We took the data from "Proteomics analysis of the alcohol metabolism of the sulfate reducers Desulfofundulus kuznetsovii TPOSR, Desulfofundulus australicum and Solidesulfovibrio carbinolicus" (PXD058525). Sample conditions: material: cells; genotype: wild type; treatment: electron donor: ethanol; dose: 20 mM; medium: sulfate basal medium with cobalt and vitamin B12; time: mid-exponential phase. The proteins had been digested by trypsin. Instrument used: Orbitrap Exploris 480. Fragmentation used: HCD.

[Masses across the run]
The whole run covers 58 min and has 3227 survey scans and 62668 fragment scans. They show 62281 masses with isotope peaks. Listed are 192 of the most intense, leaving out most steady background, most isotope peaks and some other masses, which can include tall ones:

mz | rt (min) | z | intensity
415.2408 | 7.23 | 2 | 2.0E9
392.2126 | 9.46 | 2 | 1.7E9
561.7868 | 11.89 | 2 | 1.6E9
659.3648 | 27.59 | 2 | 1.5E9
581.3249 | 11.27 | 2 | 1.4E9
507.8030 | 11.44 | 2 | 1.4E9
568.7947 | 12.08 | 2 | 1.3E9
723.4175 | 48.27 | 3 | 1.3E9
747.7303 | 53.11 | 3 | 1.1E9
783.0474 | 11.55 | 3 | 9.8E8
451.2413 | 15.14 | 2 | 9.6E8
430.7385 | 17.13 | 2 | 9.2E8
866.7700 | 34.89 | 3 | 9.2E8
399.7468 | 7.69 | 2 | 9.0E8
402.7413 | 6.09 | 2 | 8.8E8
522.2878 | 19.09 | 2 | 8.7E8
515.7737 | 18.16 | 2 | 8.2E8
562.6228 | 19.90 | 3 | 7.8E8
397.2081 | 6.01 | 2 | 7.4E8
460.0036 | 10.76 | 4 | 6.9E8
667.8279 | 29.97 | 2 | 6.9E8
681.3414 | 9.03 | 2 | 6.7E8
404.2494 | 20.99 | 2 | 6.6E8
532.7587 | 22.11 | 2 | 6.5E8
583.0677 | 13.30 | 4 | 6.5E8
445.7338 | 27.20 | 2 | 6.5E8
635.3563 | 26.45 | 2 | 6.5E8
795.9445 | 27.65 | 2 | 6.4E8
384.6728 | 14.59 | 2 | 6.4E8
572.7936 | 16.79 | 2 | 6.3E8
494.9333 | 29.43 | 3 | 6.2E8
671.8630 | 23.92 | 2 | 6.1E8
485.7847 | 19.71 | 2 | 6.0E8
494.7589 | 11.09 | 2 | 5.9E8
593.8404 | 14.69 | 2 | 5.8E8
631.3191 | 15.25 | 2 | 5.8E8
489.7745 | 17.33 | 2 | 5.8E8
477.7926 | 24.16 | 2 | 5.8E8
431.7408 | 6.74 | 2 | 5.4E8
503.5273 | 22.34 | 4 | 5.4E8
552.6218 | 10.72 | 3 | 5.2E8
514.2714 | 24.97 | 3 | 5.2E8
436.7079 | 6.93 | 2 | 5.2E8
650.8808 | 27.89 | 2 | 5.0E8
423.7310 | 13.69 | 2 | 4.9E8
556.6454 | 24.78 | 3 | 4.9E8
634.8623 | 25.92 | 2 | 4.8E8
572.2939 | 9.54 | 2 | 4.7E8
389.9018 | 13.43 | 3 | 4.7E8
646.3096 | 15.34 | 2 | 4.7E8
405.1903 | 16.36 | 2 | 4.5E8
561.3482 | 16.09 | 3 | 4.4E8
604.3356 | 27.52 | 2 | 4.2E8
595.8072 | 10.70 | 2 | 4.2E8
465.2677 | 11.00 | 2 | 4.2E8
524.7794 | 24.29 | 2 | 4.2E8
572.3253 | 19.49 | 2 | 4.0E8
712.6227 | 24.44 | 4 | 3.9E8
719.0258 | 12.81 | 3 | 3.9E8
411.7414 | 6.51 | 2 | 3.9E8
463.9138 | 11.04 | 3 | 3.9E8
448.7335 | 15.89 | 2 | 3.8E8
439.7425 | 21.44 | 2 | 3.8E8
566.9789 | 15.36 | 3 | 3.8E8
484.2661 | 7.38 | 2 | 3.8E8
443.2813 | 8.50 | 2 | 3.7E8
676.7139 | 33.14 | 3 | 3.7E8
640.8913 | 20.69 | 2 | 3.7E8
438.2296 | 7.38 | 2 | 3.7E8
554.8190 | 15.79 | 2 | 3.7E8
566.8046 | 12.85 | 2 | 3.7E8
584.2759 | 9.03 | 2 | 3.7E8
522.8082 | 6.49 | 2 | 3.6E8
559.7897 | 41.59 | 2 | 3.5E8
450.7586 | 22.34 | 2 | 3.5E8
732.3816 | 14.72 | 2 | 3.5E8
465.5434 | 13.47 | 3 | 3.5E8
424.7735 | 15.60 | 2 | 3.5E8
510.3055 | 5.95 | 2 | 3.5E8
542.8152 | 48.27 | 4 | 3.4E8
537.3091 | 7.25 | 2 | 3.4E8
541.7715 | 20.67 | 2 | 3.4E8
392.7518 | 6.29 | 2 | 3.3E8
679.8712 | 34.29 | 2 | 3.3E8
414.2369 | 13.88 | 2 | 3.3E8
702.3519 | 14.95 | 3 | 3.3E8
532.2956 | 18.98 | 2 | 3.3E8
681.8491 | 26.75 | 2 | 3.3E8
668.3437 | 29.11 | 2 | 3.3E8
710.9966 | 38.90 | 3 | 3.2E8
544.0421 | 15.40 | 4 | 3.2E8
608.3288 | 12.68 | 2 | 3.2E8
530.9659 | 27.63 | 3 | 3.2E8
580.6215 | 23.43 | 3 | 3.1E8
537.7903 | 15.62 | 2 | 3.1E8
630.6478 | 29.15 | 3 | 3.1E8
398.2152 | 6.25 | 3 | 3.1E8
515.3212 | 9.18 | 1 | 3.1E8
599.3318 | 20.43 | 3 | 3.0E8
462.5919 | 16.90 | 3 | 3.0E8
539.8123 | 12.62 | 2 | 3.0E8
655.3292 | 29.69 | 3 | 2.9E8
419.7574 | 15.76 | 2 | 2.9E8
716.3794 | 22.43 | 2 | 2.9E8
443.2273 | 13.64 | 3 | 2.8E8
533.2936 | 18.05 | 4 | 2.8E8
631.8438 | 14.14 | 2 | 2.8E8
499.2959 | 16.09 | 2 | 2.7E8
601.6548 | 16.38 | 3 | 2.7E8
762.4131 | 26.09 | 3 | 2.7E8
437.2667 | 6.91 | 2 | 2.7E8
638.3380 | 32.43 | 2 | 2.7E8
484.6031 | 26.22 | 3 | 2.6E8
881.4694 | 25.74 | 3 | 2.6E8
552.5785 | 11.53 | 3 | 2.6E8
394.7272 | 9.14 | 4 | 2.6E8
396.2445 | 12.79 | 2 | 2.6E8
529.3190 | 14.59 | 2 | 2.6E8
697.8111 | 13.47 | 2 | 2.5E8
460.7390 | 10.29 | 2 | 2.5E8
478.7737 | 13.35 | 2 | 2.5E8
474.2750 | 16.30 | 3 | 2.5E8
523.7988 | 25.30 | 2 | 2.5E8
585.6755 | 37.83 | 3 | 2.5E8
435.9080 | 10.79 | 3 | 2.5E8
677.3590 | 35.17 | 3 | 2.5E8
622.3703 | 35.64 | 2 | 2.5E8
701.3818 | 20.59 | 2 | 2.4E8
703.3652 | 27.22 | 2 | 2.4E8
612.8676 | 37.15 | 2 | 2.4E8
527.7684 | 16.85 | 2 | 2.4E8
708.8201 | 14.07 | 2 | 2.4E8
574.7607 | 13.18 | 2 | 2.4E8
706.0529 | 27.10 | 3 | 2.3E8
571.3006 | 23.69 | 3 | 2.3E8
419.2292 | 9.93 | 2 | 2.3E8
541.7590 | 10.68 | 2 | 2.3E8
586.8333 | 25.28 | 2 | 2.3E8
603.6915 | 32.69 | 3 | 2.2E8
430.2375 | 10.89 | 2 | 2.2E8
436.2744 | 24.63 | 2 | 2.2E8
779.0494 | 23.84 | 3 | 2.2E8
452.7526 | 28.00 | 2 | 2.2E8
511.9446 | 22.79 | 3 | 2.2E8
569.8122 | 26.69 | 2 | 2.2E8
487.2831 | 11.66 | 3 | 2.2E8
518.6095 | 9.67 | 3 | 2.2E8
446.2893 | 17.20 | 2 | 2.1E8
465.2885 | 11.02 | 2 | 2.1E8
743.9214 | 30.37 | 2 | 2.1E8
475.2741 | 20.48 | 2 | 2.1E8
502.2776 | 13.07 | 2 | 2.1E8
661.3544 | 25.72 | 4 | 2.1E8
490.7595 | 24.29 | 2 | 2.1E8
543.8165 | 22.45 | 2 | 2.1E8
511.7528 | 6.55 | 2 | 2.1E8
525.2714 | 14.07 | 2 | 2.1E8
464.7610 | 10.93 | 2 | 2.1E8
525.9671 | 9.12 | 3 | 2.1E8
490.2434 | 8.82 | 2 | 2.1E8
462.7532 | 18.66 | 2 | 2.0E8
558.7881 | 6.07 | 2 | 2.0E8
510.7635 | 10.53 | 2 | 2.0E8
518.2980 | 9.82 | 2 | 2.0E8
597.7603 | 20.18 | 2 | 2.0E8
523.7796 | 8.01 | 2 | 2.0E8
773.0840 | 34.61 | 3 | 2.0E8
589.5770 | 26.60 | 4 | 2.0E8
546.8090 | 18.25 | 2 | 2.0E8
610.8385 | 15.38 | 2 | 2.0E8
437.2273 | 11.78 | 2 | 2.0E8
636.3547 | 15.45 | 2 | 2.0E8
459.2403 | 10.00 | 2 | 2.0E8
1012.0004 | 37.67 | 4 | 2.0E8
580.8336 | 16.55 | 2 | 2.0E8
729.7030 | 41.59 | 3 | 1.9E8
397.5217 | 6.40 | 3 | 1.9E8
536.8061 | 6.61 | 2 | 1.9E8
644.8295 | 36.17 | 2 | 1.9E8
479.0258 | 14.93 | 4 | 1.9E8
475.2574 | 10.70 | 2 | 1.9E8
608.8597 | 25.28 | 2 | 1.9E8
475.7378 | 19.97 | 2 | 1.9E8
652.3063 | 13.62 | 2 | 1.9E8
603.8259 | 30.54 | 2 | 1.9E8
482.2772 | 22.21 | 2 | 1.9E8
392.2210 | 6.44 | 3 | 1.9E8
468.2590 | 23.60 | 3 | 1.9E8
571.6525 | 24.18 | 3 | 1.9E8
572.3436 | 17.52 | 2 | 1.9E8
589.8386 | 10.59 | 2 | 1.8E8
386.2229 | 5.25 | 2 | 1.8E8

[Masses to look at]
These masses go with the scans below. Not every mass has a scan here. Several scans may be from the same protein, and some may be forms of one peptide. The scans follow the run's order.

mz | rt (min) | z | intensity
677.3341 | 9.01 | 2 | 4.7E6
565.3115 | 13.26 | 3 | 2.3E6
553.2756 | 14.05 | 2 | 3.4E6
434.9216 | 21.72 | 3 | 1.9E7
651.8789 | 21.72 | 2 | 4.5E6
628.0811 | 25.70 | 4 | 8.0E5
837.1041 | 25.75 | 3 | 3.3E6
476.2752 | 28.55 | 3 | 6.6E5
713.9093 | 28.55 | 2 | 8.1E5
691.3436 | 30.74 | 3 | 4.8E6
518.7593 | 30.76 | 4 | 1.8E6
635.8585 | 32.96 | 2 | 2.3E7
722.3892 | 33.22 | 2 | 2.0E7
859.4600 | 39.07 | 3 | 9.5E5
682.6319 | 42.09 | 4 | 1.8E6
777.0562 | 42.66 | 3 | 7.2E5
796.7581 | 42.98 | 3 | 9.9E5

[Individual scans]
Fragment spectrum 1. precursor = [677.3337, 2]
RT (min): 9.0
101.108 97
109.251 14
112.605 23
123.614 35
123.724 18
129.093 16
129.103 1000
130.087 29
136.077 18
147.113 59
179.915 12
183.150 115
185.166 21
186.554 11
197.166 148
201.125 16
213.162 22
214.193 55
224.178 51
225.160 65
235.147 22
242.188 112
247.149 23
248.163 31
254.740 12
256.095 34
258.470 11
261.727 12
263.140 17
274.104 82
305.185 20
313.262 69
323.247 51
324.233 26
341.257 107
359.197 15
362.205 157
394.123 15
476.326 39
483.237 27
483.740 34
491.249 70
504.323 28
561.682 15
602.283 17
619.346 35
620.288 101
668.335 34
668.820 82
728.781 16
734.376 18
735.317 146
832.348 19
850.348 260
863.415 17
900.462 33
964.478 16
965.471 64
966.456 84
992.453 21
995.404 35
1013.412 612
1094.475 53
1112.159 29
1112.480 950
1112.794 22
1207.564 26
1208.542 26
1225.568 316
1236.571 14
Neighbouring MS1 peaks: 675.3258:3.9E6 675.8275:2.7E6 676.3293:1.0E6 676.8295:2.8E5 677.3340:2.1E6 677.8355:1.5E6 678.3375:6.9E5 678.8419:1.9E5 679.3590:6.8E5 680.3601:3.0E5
Proposed sequence: KIVYDDEEGGTK (confidence 0.99)
From: Phosphoenolpyruvate synthase (C3Y92_12885, A0A4P6HLI7, Solidesulfovibrio carbinolicus)
Identified fragments:
- y1 +K, 147.113
- y2 +T, 248.163
- y3 +G, 305.185
- y4 +G, 362.205
- y5 +E, 491.249
- y6 +E, 620.288
- y7 +D, 735.317
- y8 +D, 850.348
- y9 +Y, 1013.412
- y10 +V, 1112.480
- y11 +I, 1225.568
- b2 +KI, 242.188
- b3 +V, 341.257
- b4 +Y, 504.323
- b5 +D, 619.346
- b6 +D, 734.376
- b7 +E, 863.415
- b8 +E, 992.453
- b11 +GGT, 1207.564
- y1-H2O, 129.103
- y1-NH3, 130.087
- y6-H2O, 602.283
- y8-H2O, 832.348
- y9-H2O, 995.404
- y10-H2O, 1094.475
- y11-NH3, 1208.542
- b2-H2O, 224.178
- b2-NH3, 225.160
- b3-H2O, 323.247
- b3-NH3, 324.233
- a1, 101.108
- a2, 214.193
- a3, 313.262
- a4, 476.326
- precursor-H2O 2+, 668.335
- precursor-NH3 2+, 668.820
- internal-IV-CO, 185.166
- internal-IV, 213.162
- internal-VY-CO, 235.147
- internal-VY, 263.140
- Imm-Y, 136.077

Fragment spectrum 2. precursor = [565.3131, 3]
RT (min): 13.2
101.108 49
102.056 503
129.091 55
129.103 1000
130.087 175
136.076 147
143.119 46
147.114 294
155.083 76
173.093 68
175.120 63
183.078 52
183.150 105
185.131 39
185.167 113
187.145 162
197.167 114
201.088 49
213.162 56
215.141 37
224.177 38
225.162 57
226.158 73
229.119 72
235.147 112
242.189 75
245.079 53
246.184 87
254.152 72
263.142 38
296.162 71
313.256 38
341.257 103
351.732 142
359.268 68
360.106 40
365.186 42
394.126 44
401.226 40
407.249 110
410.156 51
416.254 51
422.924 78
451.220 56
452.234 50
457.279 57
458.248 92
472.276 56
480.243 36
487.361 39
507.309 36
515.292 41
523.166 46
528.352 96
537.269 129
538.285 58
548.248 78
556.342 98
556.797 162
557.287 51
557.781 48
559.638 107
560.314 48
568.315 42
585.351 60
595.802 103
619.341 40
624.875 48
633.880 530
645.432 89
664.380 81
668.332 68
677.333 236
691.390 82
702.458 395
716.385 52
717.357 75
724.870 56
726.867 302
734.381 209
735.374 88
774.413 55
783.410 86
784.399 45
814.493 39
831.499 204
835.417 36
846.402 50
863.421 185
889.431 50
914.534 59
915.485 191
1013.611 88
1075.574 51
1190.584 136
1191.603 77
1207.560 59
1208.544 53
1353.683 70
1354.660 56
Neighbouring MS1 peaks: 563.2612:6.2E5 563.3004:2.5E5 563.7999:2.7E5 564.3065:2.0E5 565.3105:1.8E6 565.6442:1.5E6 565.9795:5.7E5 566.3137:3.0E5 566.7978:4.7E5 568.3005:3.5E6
Relative to scan 1, the neutral mass is about 340.26 Da heavier. The peaks in common include scan 1's b2, b3, b5, b6, b7, b11 and y1. Shifted by that mass: scan 1's y4 to 702.458 (y7 here), y5 to 831.499 (y8 here), y7 to 1075.574 (y10 here), y9 to 1353.683 (y12 here).
Proposed sequence: KIVYDDEEGGTKLVK (confidence 0.90)
From: Phosphoenolpyruvate synthase (C3Y92_12885, A0A4P6HLI7, Solidesulfovibrio carbinolicus)
Identified fragments:
- y1 +K, 147.114
- y2 +V, 246.184
- y3 +L, 359.268
- y4 +K, 487.361
- y6 +GT, 645.432
- y7 +G, 702.458
- y7 2+, 351.732
- y8 +E, 831.499
- y8 2+, 416.254
- y10 +DE, 1075.574
- y10 2+, 538.285
- y11 +D, 1190.584
- y11 2+, 595.802
- y12 +Y, 1353.683
- y12 2+, 677.333
- y13 2+ +V, 726.867
- y14 2+ +I, 783.410
- b2 +KI, 242.189
- b3 +V, 341.257
- b5 +YD, 619.341
- b6 +D, 734.381
- b7 +E, 863.421
- b11, 1207.560
- b12 2+ +K, 668.332
- b13 2+ +L, 724.870
- b14 2+ +V, 774.413
- y1-H2O, 129.103
- y1-NH3, 130.087
- y8-H2O 2+, 407.249
- b2-H2O, 224.177
- b2-NH3, 225.162
- b6-NH3, 717.357
- b7-NH3, 846.402
- a1, 101.108
- a3, 313.256
- precursor-NH3 3+, 559.638
- internal-DDE, 360.106
- internal-YDD, 394.126
- Imm-E, 102.056
- Imm-Y, 136.076

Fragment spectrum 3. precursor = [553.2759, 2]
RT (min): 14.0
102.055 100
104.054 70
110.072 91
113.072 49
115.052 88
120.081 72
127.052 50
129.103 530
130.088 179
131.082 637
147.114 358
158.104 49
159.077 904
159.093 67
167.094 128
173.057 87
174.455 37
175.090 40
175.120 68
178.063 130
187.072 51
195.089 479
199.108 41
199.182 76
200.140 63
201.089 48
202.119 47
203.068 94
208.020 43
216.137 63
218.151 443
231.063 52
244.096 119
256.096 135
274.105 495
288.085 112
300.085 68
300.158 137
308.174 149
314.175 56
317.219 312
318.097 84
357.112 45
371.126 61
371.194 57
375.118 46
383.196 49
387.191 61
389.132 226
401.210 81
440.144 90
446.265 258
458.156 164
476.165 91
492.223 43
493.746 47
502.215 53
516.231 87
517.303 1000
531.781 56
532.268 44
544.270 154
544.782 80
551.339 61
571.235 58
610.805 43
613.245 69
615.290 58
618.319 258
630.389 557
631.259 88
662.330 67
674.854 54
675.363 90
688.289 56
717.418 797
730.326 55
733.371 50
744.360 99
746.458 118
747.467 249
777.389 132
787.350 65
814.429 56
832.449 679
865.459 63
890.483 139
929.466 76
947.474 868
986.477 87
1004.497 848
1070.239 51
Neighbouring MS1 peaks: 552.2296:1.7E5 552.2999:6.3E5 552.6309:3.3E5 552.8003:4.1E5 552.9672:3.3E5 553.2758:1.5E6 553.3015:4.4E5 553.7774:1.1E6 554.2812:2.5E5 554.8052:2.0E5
Proposed sequence: TGDDSIAEVAK (confidence 0.99)
From: Phosphoenolpyruvate synthase (C3Y92_12885, A0A4P6HLI7, Solidesulfovibrio carbinolicus)
Identified fragments:
- y1 +K, 147.114
- y2 +A, 218.151
- y3 +V, 317.219
- y4 +E, 446.265
- y5 +A, 517.303
- y6 +I, 630.389
- y7 +S, 717.418
- y8 +D, 832.449
- y9 +D, 947.474
- y10 +G, 1004.497
- b2 +TG, 159.077
- b3 +D, 274.105
- b4 +D, 389.132
- b5 +S, 476.165
- y1-H2O, 129.103
- y1-NH3, 130.088
- y2-H2O, 200.140
- y8-H2O, 814.429
- y9-H2O, 929.466
- y10-H2O, 986.477
- y10-H2O 2+, 493.746
- b3-H2O, 256.096
- b4-H2O, 371.126
- b5-H2O, 458.156
- b6-H2O, 571.235
- a2, 131.082
- precursor-H2O 2+, 544.270
- internal-GD, 173.057
- internal-AE, 201.089
- internal-DS, 203.068
- internal-DD, 231.063
- internal-GDD, 288.085
- internal-DDS-H2O, 300.085
- internal-AEV, 300.158
- internal-IAE, 314.175
- internal-DDS, 318.097
- internal-AEVA, 371.194
- internal-GDDS, 375.118
- internal-DSIA, 387.191
- Imm-E, 102.055

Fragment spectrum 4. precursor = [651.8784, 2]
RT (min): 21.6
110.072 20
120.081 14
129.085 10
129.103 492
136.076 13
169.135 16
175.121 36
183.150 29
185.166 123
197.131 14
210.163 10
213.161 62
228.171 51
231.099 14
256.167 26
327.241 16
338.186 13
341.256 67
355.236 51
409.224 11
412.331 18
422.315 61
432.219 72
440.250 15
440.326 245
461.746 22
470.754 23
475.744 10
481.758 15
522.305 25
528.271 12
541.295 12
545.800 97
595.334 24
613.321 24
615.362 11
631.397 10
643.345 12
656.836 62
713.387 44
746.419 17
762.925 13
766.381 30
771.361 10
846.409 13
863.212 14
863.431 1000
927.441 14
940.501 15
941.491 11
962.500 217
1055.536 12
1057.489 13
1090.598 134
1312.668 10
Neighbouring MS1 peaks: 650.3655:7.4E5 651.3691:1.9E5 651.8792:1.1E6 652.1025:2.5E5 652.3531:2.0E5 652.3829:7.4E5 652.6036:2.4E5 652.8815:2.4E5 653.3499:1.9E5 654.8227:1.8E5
Proposed sequence: LVKVPDEIAYR (confidence 0.99)
From: Phosphoenolpyruvate synthase (C3Y92_12885, A0A4P6HLI7, Solidesulfovibrio carbinolicus)
Identified fragments:
- y1 +R, 175.121
- y2 +Y, 338.186
- y3 +A, 409.224
- y4 +I, 522.305
- y6 +DE, 766.381
- y7 +P, 863.431
- y7 2+, 432.219
- y8 +V, 962.500
- y8 2+, 481.758
- y9 +K, 1090.598
- y9 2+, 545.800
- y10 2+ +V, 595.334
- b2 +LV, 213.161
- b3 +K, 341.256
- b4 +V, 440.326
- y7-NH3, 846.409
- b4-H2O, 422.315
- a2, 185.166
- a4, 412.331
- internal-VP-CO, 169.135
- internal-VP, 197.131
- internal-VK, 228.171
- internal-VKV, 327.241
- internal-KVPD, 440.250
- Imm-Y, 136.076
Apparently also in the isolation window: EEFKHTPVIVISGLDGHDQSIRK [z=4] - y5 631.397, y6 746.419, y8 940.501, y9 1055.536, y12 1312.668

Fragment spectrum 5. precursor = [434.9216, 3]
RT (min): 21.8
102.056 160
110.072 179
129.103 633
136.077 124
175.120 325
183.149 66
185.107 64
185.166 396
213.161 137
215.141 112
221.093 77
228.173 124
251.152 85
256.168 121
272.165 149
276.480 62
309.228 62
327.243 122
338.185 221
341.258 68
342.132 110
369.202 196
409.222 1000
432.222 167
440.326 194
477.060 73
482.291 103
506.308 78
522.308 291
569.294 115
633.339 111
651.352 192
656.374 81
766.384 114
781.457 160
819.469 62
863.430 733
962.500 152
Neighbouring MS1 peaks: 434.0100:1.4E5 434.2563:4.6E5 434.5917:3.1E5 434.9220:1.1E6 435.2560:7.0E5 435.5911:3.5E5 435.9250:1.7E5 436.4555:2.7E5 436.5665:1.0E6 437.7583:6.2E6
Same neutral mass as scan 4, at another charge and at about the same time. The peaks in common include that scan's y1, y2, y3, y4, y6, y7, y7 2+ and y8.
Proposed sequence: LVKVPDEIAYR (confidence 0.99)
From: Phosphoenolpyruvate synthase (C3Y92_12885, A0A4P6HLI7, Solidesulfovibrio carbinolicus)
Identified fragments:
- y1 +R, 175.120
- y2 +Y, 338.185
- y3 +A, 409.222
- y4 +I, 522.308
- y5 +E, 651.352
- y6 +D, 766.384
- y7 +P, 863.430
- y7 2+, 432.222
- y8 +V, 962.500
- b2 +LV, 213.161
- b3 +K, 341.258
- b4 +V, 440.326
- b7 +PDE, 781.457
- y5-H2O, 633.339
- a2, 185.166
- internal-VK, 228.173
- internal-VKV, 327.243
- internal-PDE, 342.132
- Imm-E, 102.056
- Imm-Y, 136.077

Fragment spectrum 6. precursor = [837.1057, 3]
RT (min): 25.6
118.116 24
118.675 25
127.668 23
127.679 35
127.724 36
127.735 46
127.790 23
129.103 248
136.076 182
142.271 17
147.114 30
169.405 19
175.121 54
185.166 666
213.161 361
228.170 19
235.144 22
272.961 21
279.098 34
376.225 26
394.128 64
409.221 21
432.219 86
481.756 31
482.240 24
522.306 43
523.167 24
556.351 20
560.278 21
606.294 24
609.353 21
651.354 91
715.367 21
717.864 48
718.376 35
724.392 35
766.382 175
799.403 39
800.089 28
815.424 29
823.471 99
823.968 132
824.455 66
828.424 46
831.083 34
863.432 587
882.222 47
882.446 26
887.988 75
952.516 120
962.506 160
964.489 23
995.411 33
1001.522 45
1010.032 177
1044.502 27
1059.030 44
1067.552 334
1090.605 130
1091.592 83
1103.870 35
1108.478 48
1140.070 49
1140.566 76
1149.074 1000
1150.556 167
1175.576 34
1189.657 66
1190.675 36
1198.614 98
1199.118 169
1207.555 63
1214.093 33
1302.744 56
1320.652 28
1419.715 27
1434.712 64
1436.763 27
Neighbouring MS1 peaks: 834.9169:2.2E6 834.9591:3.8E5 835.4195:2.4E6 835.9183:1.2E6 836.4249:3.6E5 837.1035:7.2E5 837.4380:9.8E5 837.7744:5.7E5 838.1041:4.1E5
Compared with scan 5, this peptide measures about 1206.55 Da heavier. The peaks in common include that scan's y1, y3, y4, y5, y6, y7, y7 2+ and y8.
Proposed sequence: IVYDDEEGGTKLVKVPDEIAYR (confidence 0.99)
From: Phosphoenolpyruvate synthase (C3Y92_12885, A0A4P6HLI7, Solidesulfovibrio carbinolicus)
Identified fragments:
- y1 +R, 175.121
- y3 +AY, 409.221
- y4 +I, 522.306
- y5 +E, 651.354
- y6 +D, 766.382
- y7 +P, 863.432
- y7 2+, 432.219
- y8 +V, 962.506
- y8 2+, 481.756
- y9 +K, 1090.605
- y10 +V, 1189.657
- y11 +L, 1302.744
- y15 2+, 823.471
- y16 2+ +E, 887.988
- y17 2+ +E, 952.516
- y18 2+ +D, 1010.032
- y19 2+ +D, 1067.552
- y20 2+ +Y, 1149.074
- y21 2+ +V, 1198.614
- b2 +IV, 213.161
- b3 +Y, 376.225
- b11, 1207.555
- b12 +L, 1320.652
- b13 +V, 1419.715
- y18-NH3 2+, 1001.522
- y19-NH3 2+, 1059.030
- y20-H2O 2+, 1140.070
- y20-NH3 2+, 1140.566
- b15-NH3 2+, 815.424
- a2, 185.166
- precursor-H2O 3+, 831.083
- internal-VK, 228.170
- internal-YD, 279.098
- internal-YDD, 394.128
- internal-YDDE, 523.167
- Imm-Y, 136.076
- y15 2+ iso1, 823.968
- y21 2+ iso1, 1199.118

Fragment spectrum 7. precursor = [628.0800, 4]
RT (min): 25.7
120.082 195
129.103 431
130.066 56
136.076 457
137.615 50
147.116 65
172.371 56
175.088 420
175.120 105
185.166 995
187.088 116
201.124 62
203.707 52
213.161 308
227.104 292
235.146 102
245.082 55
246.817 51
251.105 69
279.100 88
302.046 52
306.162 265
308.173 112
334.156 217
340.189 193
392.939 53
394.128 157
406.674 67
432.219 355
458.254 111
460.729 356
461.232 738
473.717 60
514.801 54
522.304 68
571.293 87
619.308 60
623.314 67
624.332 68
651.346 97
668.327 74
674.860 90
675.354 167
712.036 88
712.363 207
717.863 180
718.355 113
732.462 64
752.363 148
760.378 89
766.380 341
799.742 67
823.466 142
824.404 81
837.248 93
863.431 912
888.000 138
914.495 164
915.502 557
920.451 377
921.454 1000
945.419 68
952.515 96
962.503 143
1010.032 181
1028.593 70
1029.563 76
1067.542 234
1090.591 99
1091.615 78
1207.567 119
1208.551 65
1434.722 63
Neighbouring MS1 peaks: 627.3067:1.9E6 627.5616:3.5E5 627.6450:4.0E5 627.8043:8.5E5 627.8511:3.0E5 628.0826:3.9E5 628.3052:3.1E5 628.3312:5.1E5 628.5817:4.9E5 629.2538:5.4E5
The same neutral mass as scan 6, at another charge and at about the same time. Shared peaks include that scan's y7 2+, y8, y9, y15 2+, y16 2+, y17 2+, y18 2+ and y19 2+.
Proposed sequence: IVYDDEEGGTKLVKVPDEIAYR (confidence 0.99)
From: Phosphoenolpyruvate synthase (C3Y92_12885, A0A4P6HLI7, Solidesulfovibrio carbinolicus)
Identified fragments:
- y1 +R, 175.120
- y4 +IAY, 522.304
- y5 +E, 651.346
- y6 +D, 766.380
- y7 +P, 863.431
- y7 2+, 432.219
- y8 +V, 962.503
- y9 +K, 1090.591
- y15 2+, 823.466
- y16 2+ +E, 888.000
- y17 2+ +E, 952.515
- y18 2+ +D, 1010.032
- y19 2+ +D, 1067.542
- y19 3+, 712.036
- b2 +IV, 213.161
- b11, 1207.567
- a2, 185.166
- internal-YD-CO, 251.105
- internal-YD, 279.100
- internal-YDD, 394.128
- Imm-Y, 136.076

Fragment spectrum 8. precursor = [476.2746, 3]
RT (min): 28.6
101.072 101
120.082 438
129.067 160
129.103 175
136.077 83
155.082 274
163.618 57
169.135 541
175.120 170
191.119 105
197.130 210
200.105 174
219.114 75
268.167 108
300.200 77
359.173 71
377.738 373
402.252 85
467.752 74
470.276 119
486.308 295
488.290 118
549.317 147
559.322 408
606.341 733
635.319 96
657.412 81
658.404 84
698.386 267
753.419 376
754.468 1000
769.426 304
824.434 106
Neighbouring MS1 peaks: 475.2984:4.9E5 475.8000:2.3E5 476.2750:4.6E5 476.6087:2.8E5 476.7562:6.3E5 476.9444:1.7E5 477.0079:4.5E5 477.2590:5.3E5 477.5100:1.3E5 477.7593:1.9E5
Proposed sequence: REAILDAVALAER (confidence 0.95)
From: Phosphoenolpyruvate synthase (C3Y92_12885, A0A4P6HLI7, Solidesulfovibrio carbinolicus)
Identified fragments:
- y1 +R, 175.120
- y4 +LAE, 488.290
- y5 +A, 559.322
- b4, 470.276
- b6 +LD, 698.386
- b7 +A, 769.426
Apparently also in the isolation window: GAAFGFLNR [z=2] - b2 129.067, b3 200.105, y3 402.252, y4 549.317, y5 606.341

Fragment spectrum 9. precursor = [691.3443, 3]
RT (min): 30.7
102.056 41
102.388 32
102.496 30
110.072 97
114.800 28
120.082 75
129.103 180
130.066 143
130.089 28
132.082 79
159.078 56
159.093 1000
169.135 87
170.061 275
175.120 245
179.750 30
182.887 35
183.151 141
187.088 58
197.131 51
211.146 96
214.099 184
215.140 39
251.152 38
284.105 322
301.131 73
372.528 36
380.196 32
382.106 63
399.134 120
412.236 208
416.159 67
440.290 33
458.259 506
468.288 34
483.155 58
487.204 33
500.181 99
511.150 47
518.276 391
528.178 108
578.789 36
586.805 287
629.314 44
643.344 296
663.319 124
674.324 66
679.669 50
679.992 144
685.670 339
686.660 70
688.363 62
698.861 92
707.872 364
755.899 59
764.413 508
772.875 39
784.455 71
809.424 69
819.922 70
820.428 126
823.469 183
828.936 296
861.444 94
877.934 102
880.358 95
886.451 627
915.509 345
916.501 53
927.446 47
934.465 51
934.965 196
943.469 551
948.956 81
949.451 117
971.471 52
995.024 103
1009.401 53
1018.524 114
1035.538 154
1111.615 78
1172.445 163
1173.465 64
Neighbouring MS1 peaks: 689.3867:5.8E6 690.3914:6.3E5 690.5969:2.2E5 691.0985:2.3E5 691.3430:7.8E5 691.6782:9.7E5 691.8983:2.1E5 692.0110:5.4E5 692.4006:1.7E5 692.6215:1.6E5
Proposed sequence: WNDELELHPDTIFMRR (confidence 0.99)
From: Phosphoenolpyruvate synthase (C3Y92_12885, A0A4P6HLI7, Solidesulfovibrio carbinolicus)
Identified fragments:
- y1 +R, 175.120
- y6, 823.469
- y6 2+, 412.236
- y8 +PD, 1035.538
- y8 2+, 518.276
- y9 2+ +H, 586.805
- y10 2+ +L, 643.344
- y11 2+ +E, 707.872
- y12 2+ +L, 764.413
- y13 2+ +E, 828.936
- y14 2+ +D, 886.451
- y15 2+ +N, 943.469
- y15 3+, 629.314
- b2 +WN, 301.131
- b3 +D, 416.159
- b15 2+, 949.451
- y8-NH3, 1018.524
- y11-H2O 2+, 698.861
- y12-NH3 2+, 755.899
- y13-H2O 2+, 819.922
- y13-NH3 2+, 820.428
- y14-NH3 2+, 877.934
- y15-H2O 2+, 934.465
- y15-NH3 2+, 934.965
- b2-NH3, 284.105
- b3-NH3, 399.134
- b4-NH3, 528.178
- precursor-NH3 3+, 685.670
- internal-TI-H2O, 197.131
- internal-TI, 215.140
- internal-LH, 251.152
- internal-ELH, 380.196
- internal-DELE, 487.204
- Imm-E, 102.056
- Imm-H, 110.072
- Imm-F, 120.082
- Imm-W, 159.093

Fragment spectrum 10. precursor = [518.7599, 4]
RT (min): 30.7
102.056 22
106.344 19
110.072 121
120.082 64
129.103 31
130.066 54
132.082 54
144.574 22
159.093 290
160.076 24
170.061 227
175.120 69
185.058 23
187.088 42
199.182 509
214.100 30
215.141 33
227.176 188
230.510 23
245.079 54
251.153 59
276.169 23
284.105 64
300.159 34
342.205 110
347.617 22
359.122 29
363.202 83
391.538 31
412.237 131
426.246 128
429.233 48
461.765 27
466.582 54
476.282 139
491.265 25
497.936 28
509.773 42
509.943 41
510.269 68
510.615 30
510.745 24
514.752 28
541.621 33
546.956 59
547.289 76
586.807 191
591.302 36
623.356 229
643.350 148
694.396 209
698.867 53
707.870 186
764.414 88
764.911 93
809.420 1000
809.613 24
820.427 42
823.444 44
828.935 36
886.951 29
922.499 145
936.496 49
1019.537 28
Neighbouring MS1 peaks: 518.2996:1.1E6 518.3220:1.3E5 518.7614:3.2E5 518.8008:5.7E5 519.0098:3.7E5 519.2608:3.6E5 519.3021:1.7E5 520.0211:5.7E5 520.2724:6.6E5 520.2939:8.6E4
The same neutral mass as scan 9, in a different charge state and at about the same time. Recurring here: that scan's y1, y6 2+, y9 2+, y10 2+, y11 2+, y12 2+ and y13 2+.
Proposed sequence: WNDELELHPDTIFMRR (confidence 0.99)
From: Phosphoenolpyruvate synthase (C3Y92_12885, A0A4P6HLI7, Solidesulfovibrio carbinolicus)
Identified fragments:
- y1 +R, 175.120
- y6 2+, 412.237
- y9 2+ +HPD, 586.807
- y9 3+, 391.538
- y10 2+ +L, 643.350
- y10 3+, 429.233
- y11 2+ +E, 707.870
- y12 2+ +L, 764.414
- y12 3+, 509.943
- y13 2+ +E, 828.935
- y14 3+ +D, 591.302
- y11-H2O 2+, 698.867
- y13-NH3 2+, 820.427
- b2-NH3, 284.105
- internal-NDE, 359.122
- Imm-E, 102.056
- Imm-H, 110.072
- Imm-F, 120.082
- Imm-W, 159.093
- y12 2+ iso1, 764.911

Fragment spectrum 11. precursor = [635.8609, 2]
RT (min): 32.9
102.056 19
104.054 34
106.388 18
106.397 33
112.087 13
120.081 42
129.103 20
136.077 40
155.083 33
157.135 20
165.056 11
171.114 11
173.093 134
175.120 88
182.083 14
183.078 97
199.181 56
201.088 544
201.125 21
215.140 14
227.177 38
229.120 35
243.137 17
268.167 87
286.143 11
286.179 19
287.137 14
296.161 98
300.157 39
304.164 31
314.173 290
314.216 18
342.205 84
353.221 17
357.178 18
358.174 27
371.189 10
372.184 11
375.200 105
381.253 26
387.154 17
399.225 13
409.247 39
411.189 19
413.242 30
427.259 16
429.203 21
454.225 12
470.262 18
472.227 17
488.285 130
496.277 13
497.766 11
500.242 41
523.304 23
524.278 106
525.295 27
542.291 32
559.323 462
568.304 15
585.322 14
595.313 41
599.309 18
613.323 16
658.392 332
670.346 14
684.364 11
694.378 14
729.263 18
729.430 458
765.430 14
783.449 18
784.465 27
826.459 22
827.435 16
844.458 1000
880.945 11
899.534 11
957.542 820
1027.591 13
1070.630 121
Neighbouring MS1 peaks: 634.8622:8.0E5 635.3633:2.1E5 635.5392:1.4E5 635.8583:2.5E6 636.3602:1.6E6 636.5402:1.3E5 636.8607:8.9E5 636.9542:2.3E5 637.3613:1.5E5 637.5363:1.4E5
Compared with scan 8, this peptide measures about 156.09 Da lighter. Recurring here: scan 8's y1, y4 and y5. Moved by the same mass: that scan's b4 to 314.173 (b3 here), b6 to 542.291 (b5 here), b7 to 613.323 (b6 here).
Proposed sequence: EAILDAVALAER (confidence 0.99)
From: Phosphoenolpyruvate synthase (C3Y92_12885, A0A4P6HLI7, Solidesulfovibrio carbinolicus)
Identified fragments:
- y1 +R, 175.120
- y2 +E, 304.164
- y3 +A, 375.200
- y4 +L, 488.285
- y5 +A, 559.323
- y6 +V, 658.392
- y7 +A, 729.430
- y8 +D, 844.458
- y9 +L, 957.542
- y10 +I, 1070.630
- b2 +EA, 201.088
- b3 +I, 314.173
- b4 +L, 427.259
- b5 +D, 542.291
- b6 +A, 613.323
- y2-NH3, 287.137
- y3-NH3, 358.174
- y8-NH3, 827.435
- b2-H2O, 183.078
- b3-H2O, 296.161
- b4-H2O, 409.247
- b5-H2O, 524.278
- b6-H2O, 595.313
- b7-H2O, 694.378
- a1, 102.056
- a2, 173.093
- a3, 286.179
- internal-AV, 171.114
- internal-IL-CO, 199.181
- internal-LD-CO, 201.125
- internal-IL, 227.177
- internal-LD, 229.120
- internal-DAV, 286.143
- internal-LDA, 300.157
- internal-ILD, 342.205
- internal-DAVA, 357.178
- internal-LDAV, 399.225
- internal-AILD, 413.242
- Imm-R-NH3, 112.087

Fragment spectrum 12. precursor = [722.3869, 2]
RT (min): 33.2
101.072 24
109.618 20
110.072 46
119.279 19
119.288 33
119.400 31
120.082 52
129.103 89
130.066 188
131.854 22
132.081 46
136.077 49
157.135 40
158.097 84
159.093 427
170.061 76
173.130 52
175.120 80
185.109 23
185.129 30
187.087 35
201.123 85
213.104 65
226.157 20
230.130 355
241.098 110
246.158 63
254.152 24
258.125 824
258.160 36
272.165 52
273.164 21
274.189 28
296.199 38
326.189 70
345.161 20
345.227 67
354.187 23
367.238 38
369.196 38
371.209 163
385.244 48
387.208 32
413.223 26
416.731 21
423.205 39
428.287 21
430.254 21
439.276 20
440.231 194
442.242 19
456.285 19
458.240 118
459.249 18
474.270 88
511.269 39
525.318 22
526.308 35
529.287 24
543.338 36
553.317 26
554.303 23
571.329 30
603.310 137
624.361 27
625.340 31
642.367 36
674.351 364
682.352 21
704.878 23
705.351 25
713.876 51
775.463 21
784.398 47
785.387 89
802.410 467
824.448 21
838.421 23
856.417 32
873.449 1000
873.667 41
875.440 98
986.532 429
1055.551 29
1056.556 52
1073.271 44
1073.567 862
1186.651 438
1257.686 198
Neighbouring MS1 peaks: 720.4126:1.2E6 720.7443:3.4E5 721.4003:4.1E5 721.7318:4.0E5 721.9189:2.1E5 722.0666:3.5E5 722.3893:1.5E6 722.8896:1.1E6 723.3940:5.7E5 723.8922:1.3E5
Proposed sequence: WALSLAQAEEVAR (confidence 0.99)
From: Phosphoenolpyruvate synthase (C3Y92_12885, A0A4P6HLI7, Solidesulfovibrio carbinolicus)
Identified fragments:
- y1 +R, 175.120
- y2 +A, 246.158
- y3 +V, 345.227
- y4 +E, 474.270
- y5 +E, 603.310
- y6 +A, 674.351
- y7 +Q, 802.410
- y8 +A, 873.449
- y9 +L, 986.532
- y10 +S, 1073.567
- y11 +L, 1186.651
- y12 +A, 1257.686
- b2 +WA, 258.125
- b3 +L, 371.209
- b4 +S, 458.240
- b5 +L, 571.329
- b6 +A, 642.367
- y7-H2O, 784.398
- y7-NH3, 785.387
- y8-NH3, 856.417
- y10-H2O, 1055.551
- b4-H2O, 440.231
- b5-H2O, 553.317
- a2, 230.130
- precursor-NH3 2+, 713.876
- internal-AL-CO, 157.135
- internal-LS-CO, 173.130
- internal-AL, 185.129
- internal-LS, 201.123
- internal-ALSL, 385.244
- Imm-Q, 101.072
- Imm-W, 159.093

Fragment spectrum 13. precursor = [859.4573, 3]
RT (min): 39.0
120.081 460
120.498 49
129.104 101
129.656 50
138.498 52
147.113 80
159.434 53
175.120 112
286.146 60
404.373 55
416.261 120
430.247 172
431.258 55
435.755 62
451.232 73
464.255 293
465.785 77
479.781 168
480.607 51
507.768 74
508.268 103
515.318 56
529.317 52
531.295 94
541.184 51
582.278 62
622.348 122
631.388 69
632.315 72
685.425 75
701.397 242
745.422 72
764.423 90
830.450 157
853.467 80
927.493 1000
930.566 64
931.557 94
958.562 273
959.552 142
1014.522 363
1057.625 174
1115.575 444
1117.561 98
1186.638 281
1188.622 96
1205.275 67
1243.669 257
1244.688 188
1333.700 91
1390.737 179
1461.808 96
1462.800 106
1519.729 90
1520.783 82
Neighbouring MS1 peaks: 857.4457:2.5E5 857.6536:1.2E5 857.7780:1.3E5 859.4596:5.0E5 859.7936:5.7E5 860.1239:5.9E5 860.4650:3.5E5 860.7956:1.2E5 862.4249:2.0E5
Proposed sequence: LRTFINNVVEGFATSPEGIDQLR (confidence 0.99)
From: Phosphoenolpyruvate synthase (C3Y92_12885, A0A4P6HLI7, Solidesulfovibrio carbinolicus)
Identified fragments:
- y1 +R, 175.120
- y3 +QL, 416.261
- y4 +D, 531.295
- y6 +GI, 701.397
- y7 +E, 830.450
- y8 +P, 927.493
- y8 2+, 464.255
- y9 +S, 1014.522
- y9 2+, 507.768
- y10 +T, 1115.575
- y12 +FA, 1333.700
- y14 +EG, 1519.729
- b5, 631.388
- b6 +N, 745.422
- b7 2+ +N, 430.247
- b8 +V, 958.562
- b8 2+, 479.781
- b9 +V, 1057.625
- b9 2+, 529.317
- b10 +E, 1186.638
- b11 +G, 1243.669
- b11 2+, 622.348
- b12 +F, 1390.737
- b13 +A, 1461.808
- precursor-H2O 3+, 853.467
- Imm-F, 120.081
- b13 iso1, 1462.800

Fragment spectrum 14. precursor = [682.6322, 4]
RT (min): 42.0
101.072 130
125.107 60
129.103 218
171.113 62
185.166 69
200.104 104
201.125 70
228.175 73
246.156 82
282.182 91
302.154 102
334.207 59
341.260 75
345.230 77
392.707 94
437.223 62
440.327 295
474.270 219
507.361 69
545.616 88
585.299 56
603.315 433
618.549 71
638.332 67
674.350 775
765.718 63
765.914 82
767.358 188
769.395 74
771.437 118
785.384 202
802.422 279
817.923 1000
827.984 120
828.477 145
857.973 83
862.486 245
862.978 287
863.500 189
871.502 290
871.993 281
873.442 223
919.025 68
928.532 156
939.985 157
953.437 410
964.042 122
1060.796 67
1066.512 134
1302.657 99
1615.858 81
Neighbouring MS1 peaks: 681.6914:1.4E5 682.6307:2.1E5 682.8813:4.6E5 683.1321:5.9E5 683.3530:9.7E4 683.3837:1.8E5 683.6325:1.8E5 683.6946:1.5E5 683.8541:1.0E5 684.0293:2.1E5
Relative to scan 12, this peptide measures about 1283.74 Da heavier. Recurring here: scan 12's y2, y3, y4, y5, y6, y7 and y8.
Proposed sequence: LVKVPDEIAYRWALSLAQAEEVAR (confidence 0.90)
From: Phosphoenolpyruvate synthase (C3Y92_12885, A0A4P6HLI7, Solidesulfovibrio carbinolicus)
Identified fragments:
- y2 +AR, 246.156
- y3 +V, 345.230
- y4 +E, 474.270
- y5 +E, 603.315
- y5 2+, 302.154
- y6 +A, 674.350
- y7 +Q, 802.422
- y8 +A, 873.442
- y8 2+, 437.223
- b3 +LVK, 341.260
- b4 +V, 440.327
- b13 2+, 771.437
- b14 2+ +L, 827.984
- b15 2+ +S, 871.502
- y5-H2O, 585.299
- y7-NH3, 785.384
- y7-H2O 2+, 392.707
- b15-H2O 2+, 862.486
- b15-NH3 2+, 862.978
- b16-H2O 2+, 919.025
- a2, 185.166
- internal-VA, 171.113
- internal-AQ, 200.104
- internal-LS, 201.125
- internal-VK, 228.175
- Imm-Q, 101.072

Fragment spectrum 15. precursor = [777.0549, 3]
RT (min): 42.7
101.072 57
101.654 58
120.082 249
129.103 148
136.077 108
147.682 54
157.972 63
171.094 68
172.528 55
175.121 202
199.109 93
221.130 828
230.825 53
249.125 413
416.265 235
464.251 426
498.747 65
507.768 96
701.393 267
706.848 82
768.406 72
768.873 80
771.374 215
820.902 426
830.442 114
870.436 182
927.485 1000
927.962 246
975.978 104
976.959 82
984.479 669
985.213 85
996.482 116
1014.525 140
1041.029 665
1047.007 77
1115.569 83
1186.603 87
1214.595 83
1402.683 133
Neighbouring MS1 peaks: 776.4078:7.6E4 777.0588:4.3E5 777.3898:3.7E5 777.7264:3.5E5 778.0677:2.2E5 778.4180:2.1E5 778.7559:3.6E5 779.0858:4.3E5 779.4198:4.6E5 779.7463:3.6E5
Compared with scan 13, this peptide measures about 247.21 Da lighter. The peaks in common include scan 13's y3, y6, y7, y8, y8 2+, y9, y9 2+ and y10. Moved by the same mass: scan 13's b11 to 996.482 (b9 here), b13 to 1214.595 (b11 here).
Proposed sequence: TFINNVVEGFATSPEGIDQLR with a sodium ion in place of a proton (+21.982 Da) (unlocalised) (confidence 0.90)
From: Phosphoenolpyruvate synthase (C3Y92_12885, A0A4P6HLI7, Solidesulfovibrio carbinolicus)
Identified fragments:
- y1 +R, 175.121
- y3 +QL, 416.265
- y6 +GID, 701.393
- y7 +E, 830.442
- y8 +P, 927.485
- y8 2+, 464.251
- y9 +S, 1014.525
- y9 2+, 507.768
- y10 +T, 1115.569
- y11 +A, 1186.603
- y14 2+ +E(+21.98)GF, 771.374
- y15 2+ +V, 820.902
- y16 2+ +V, 870.436
- y18 2+ +NN, 984.479
- y19 2+ +I, 1041.029
- b2 +TF, 249.125
- b9, 996.482
- b11 +FA, 1214.595
- b13 +TS, 1402.683
- y18-NH3 2+, 975.978
- a2, 221.130
- Imm-Q, 101.072
- Imm-F, 120.082

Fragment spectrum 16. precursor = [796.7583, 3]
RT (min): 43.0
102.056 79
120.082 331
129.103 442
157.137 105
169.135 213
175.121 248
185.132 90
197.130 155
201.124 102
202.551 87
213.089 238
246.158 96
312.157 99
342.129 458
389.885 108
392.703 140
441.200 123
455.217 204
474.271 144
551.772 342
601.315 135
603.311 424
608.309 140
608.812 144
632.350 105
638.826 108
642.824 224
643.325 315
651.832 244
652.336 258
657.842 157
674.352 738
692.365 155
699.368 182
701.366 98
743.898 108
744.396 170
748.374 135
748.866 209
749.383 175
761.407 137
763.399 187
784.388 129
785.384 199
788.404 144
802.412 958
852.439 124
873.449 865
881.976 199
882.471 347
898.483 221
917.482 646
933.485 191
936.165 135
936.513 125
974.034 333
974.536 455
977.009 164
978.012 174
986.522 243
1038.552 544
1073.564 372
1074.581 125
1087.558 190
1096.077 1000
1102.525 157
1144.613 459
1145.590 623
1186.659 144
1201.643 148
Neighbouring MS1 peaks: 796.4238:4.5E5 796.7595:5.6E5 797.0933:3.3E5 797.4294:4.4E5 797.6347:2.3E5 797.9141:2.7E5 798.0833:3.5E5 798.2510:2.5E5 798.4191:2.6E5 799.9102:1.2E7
Proposed sequence: VPDEIAYRWALSLAQAEEVAR isolated at M+1 (confidence 0.99)
From: Phosphoenolpyruvate synthase (C3Y92_12885, A0A4P6HLI7, Solidesulfovibrio carbinolicus)
Identified fragments:
- y1 +R, 175.121
- y2 +A, 246.158
- y4 +EV, 474.271
- y5 +E, 603.311
- y6 +A, 674.352
- y7 +Q, 802.412
- y8 +A, 873.449
- y9 +L, 986.522
- y10 +S, 1073.564
- y11 +L, 1186.659
- y15 2+, 881.976
- y16 2+ +A, 917.482
- y17 2+ +I, 974.034
- y18 2+ +E, 1038.552
- y19 2+ +D, 1096.077
- y20 2+ +P, 1144.613
- y20 3+, 763.399
- b2 +VP, 197.130
- b3 +D, 312.157
- b4 +E, 441.200
- b10 2+, 601.315
- b11 2+ +L, 657.842
- b12 2+ +S, 701.366
- y7-NH3, 785.384
- y7-H2O 2+, 392.703
- y19-NH3 2+, 1087.558
- b12-H2O 2+, 692.365
- a2, 169.135
- internal-IA-CO, 157.137
- internal-IA, 185.132
- internal-LS, 201.124
- internal-PD, 213.089
- internal-PDE, 342.129
- internal-PDEI, 455.217
- Imm-E, 102.056
- y15 2+ iso1, 882.471
- y17 2+ iso1, 974.536

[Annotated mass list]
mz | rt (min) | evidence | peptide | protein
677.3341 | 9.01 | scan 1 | KIVYDDEEGGTK | Phosphoenolpyruvate synthase (A0A4P6HLI7)
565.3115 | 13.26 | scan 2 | KIVYDDEEGGTKLVK | Phosphoenolpyruvate synthase (A0A4P6HLI7)
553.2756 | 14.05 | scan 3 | TGDDSIAEVAK | Phosphoenolpyruvate synthase (A0A4P6HLI7)
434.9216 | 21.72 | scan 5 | LVKVPDEIAYR | Phosphoenolpyruvate synthase (A0A4P6HLI7)
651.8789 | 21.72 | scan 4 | LVKVPDEIAYR | Phosphoenolpyruvate synthase (A0A4P6HLI7)
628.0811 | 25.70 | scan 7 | IVYDDEEGGTKLVKVPDEIAYR | Phosphoenolpyruvate synthase (A0A4P6HLI7)
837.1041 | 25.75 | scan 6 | IVYDDEEGGTKLVKVPDEIAYR | Phosphoenolpyruvate synthase (A0A4P6HLI7)
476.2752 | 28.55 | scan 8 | REAILDAVALAER | Phosphoenolpyruvate synthase (A0A4P6HLI7)
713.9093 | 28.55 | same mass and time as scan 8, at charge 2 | REAILDAVALAER | Phosphoenolpyruvate synthase (A0A4P6HLI7)
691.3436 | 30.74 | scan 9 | WNDELELHPDTIFMRR | Phosphoenolpyruvate synthase (A0A4P6HLI7)
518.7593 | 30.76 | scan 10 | WNDELELHPDTIFMRR | Phosphoenolpyruvate synthase (A0A4P6HLI7)
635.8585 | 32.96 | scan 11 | EAILDAVALAER | Phosphoenolpyruvate synthase (A0A4P6HLI7)
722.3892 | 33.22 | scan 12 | WALSLAQAEEVAR | Phosphoenolpyruvate synthase (A0A4P6HLI7)
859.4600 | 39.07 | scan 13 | LRTFINNVVEGFATSPEGIDQLR | Phosphoenolpyruvate synthase (A0A4P6HLI7)
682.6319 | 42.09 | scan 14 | LVKVPDEIAYRWALSLAQAEEVAR | Phosphoenolpyruvate synthase (A0A4P6HLI7)
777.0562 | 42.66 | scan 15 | TFINNVVEGFATSPEGIDQLR, carrying a sodium ion in place of a proton (+21.982 Da) at an undetermined site | Phosphoenolpyruvate synthase (A0A4P6HLI7)
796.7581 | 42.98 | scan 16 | VPDEIAYRWALSLAQAEEVAR isolated at M+1 | Phosphoenolpyruvate synthase (A0A4P6HLI7)

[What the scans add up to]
- Scans 1, 2, 3, 4, 5, 6, 7, 8, 9, 10, 11, 12, 13, 14, 15 and 16: 13 peptides of Phosphoenolpyruvate synthase (C3Y92_12885, A0A4P6HLI7, Solidesulfovibrio carbinolicus). These scans cover residues 142-164, 258-281, 369-404 and 441-456 of its 1195 residues.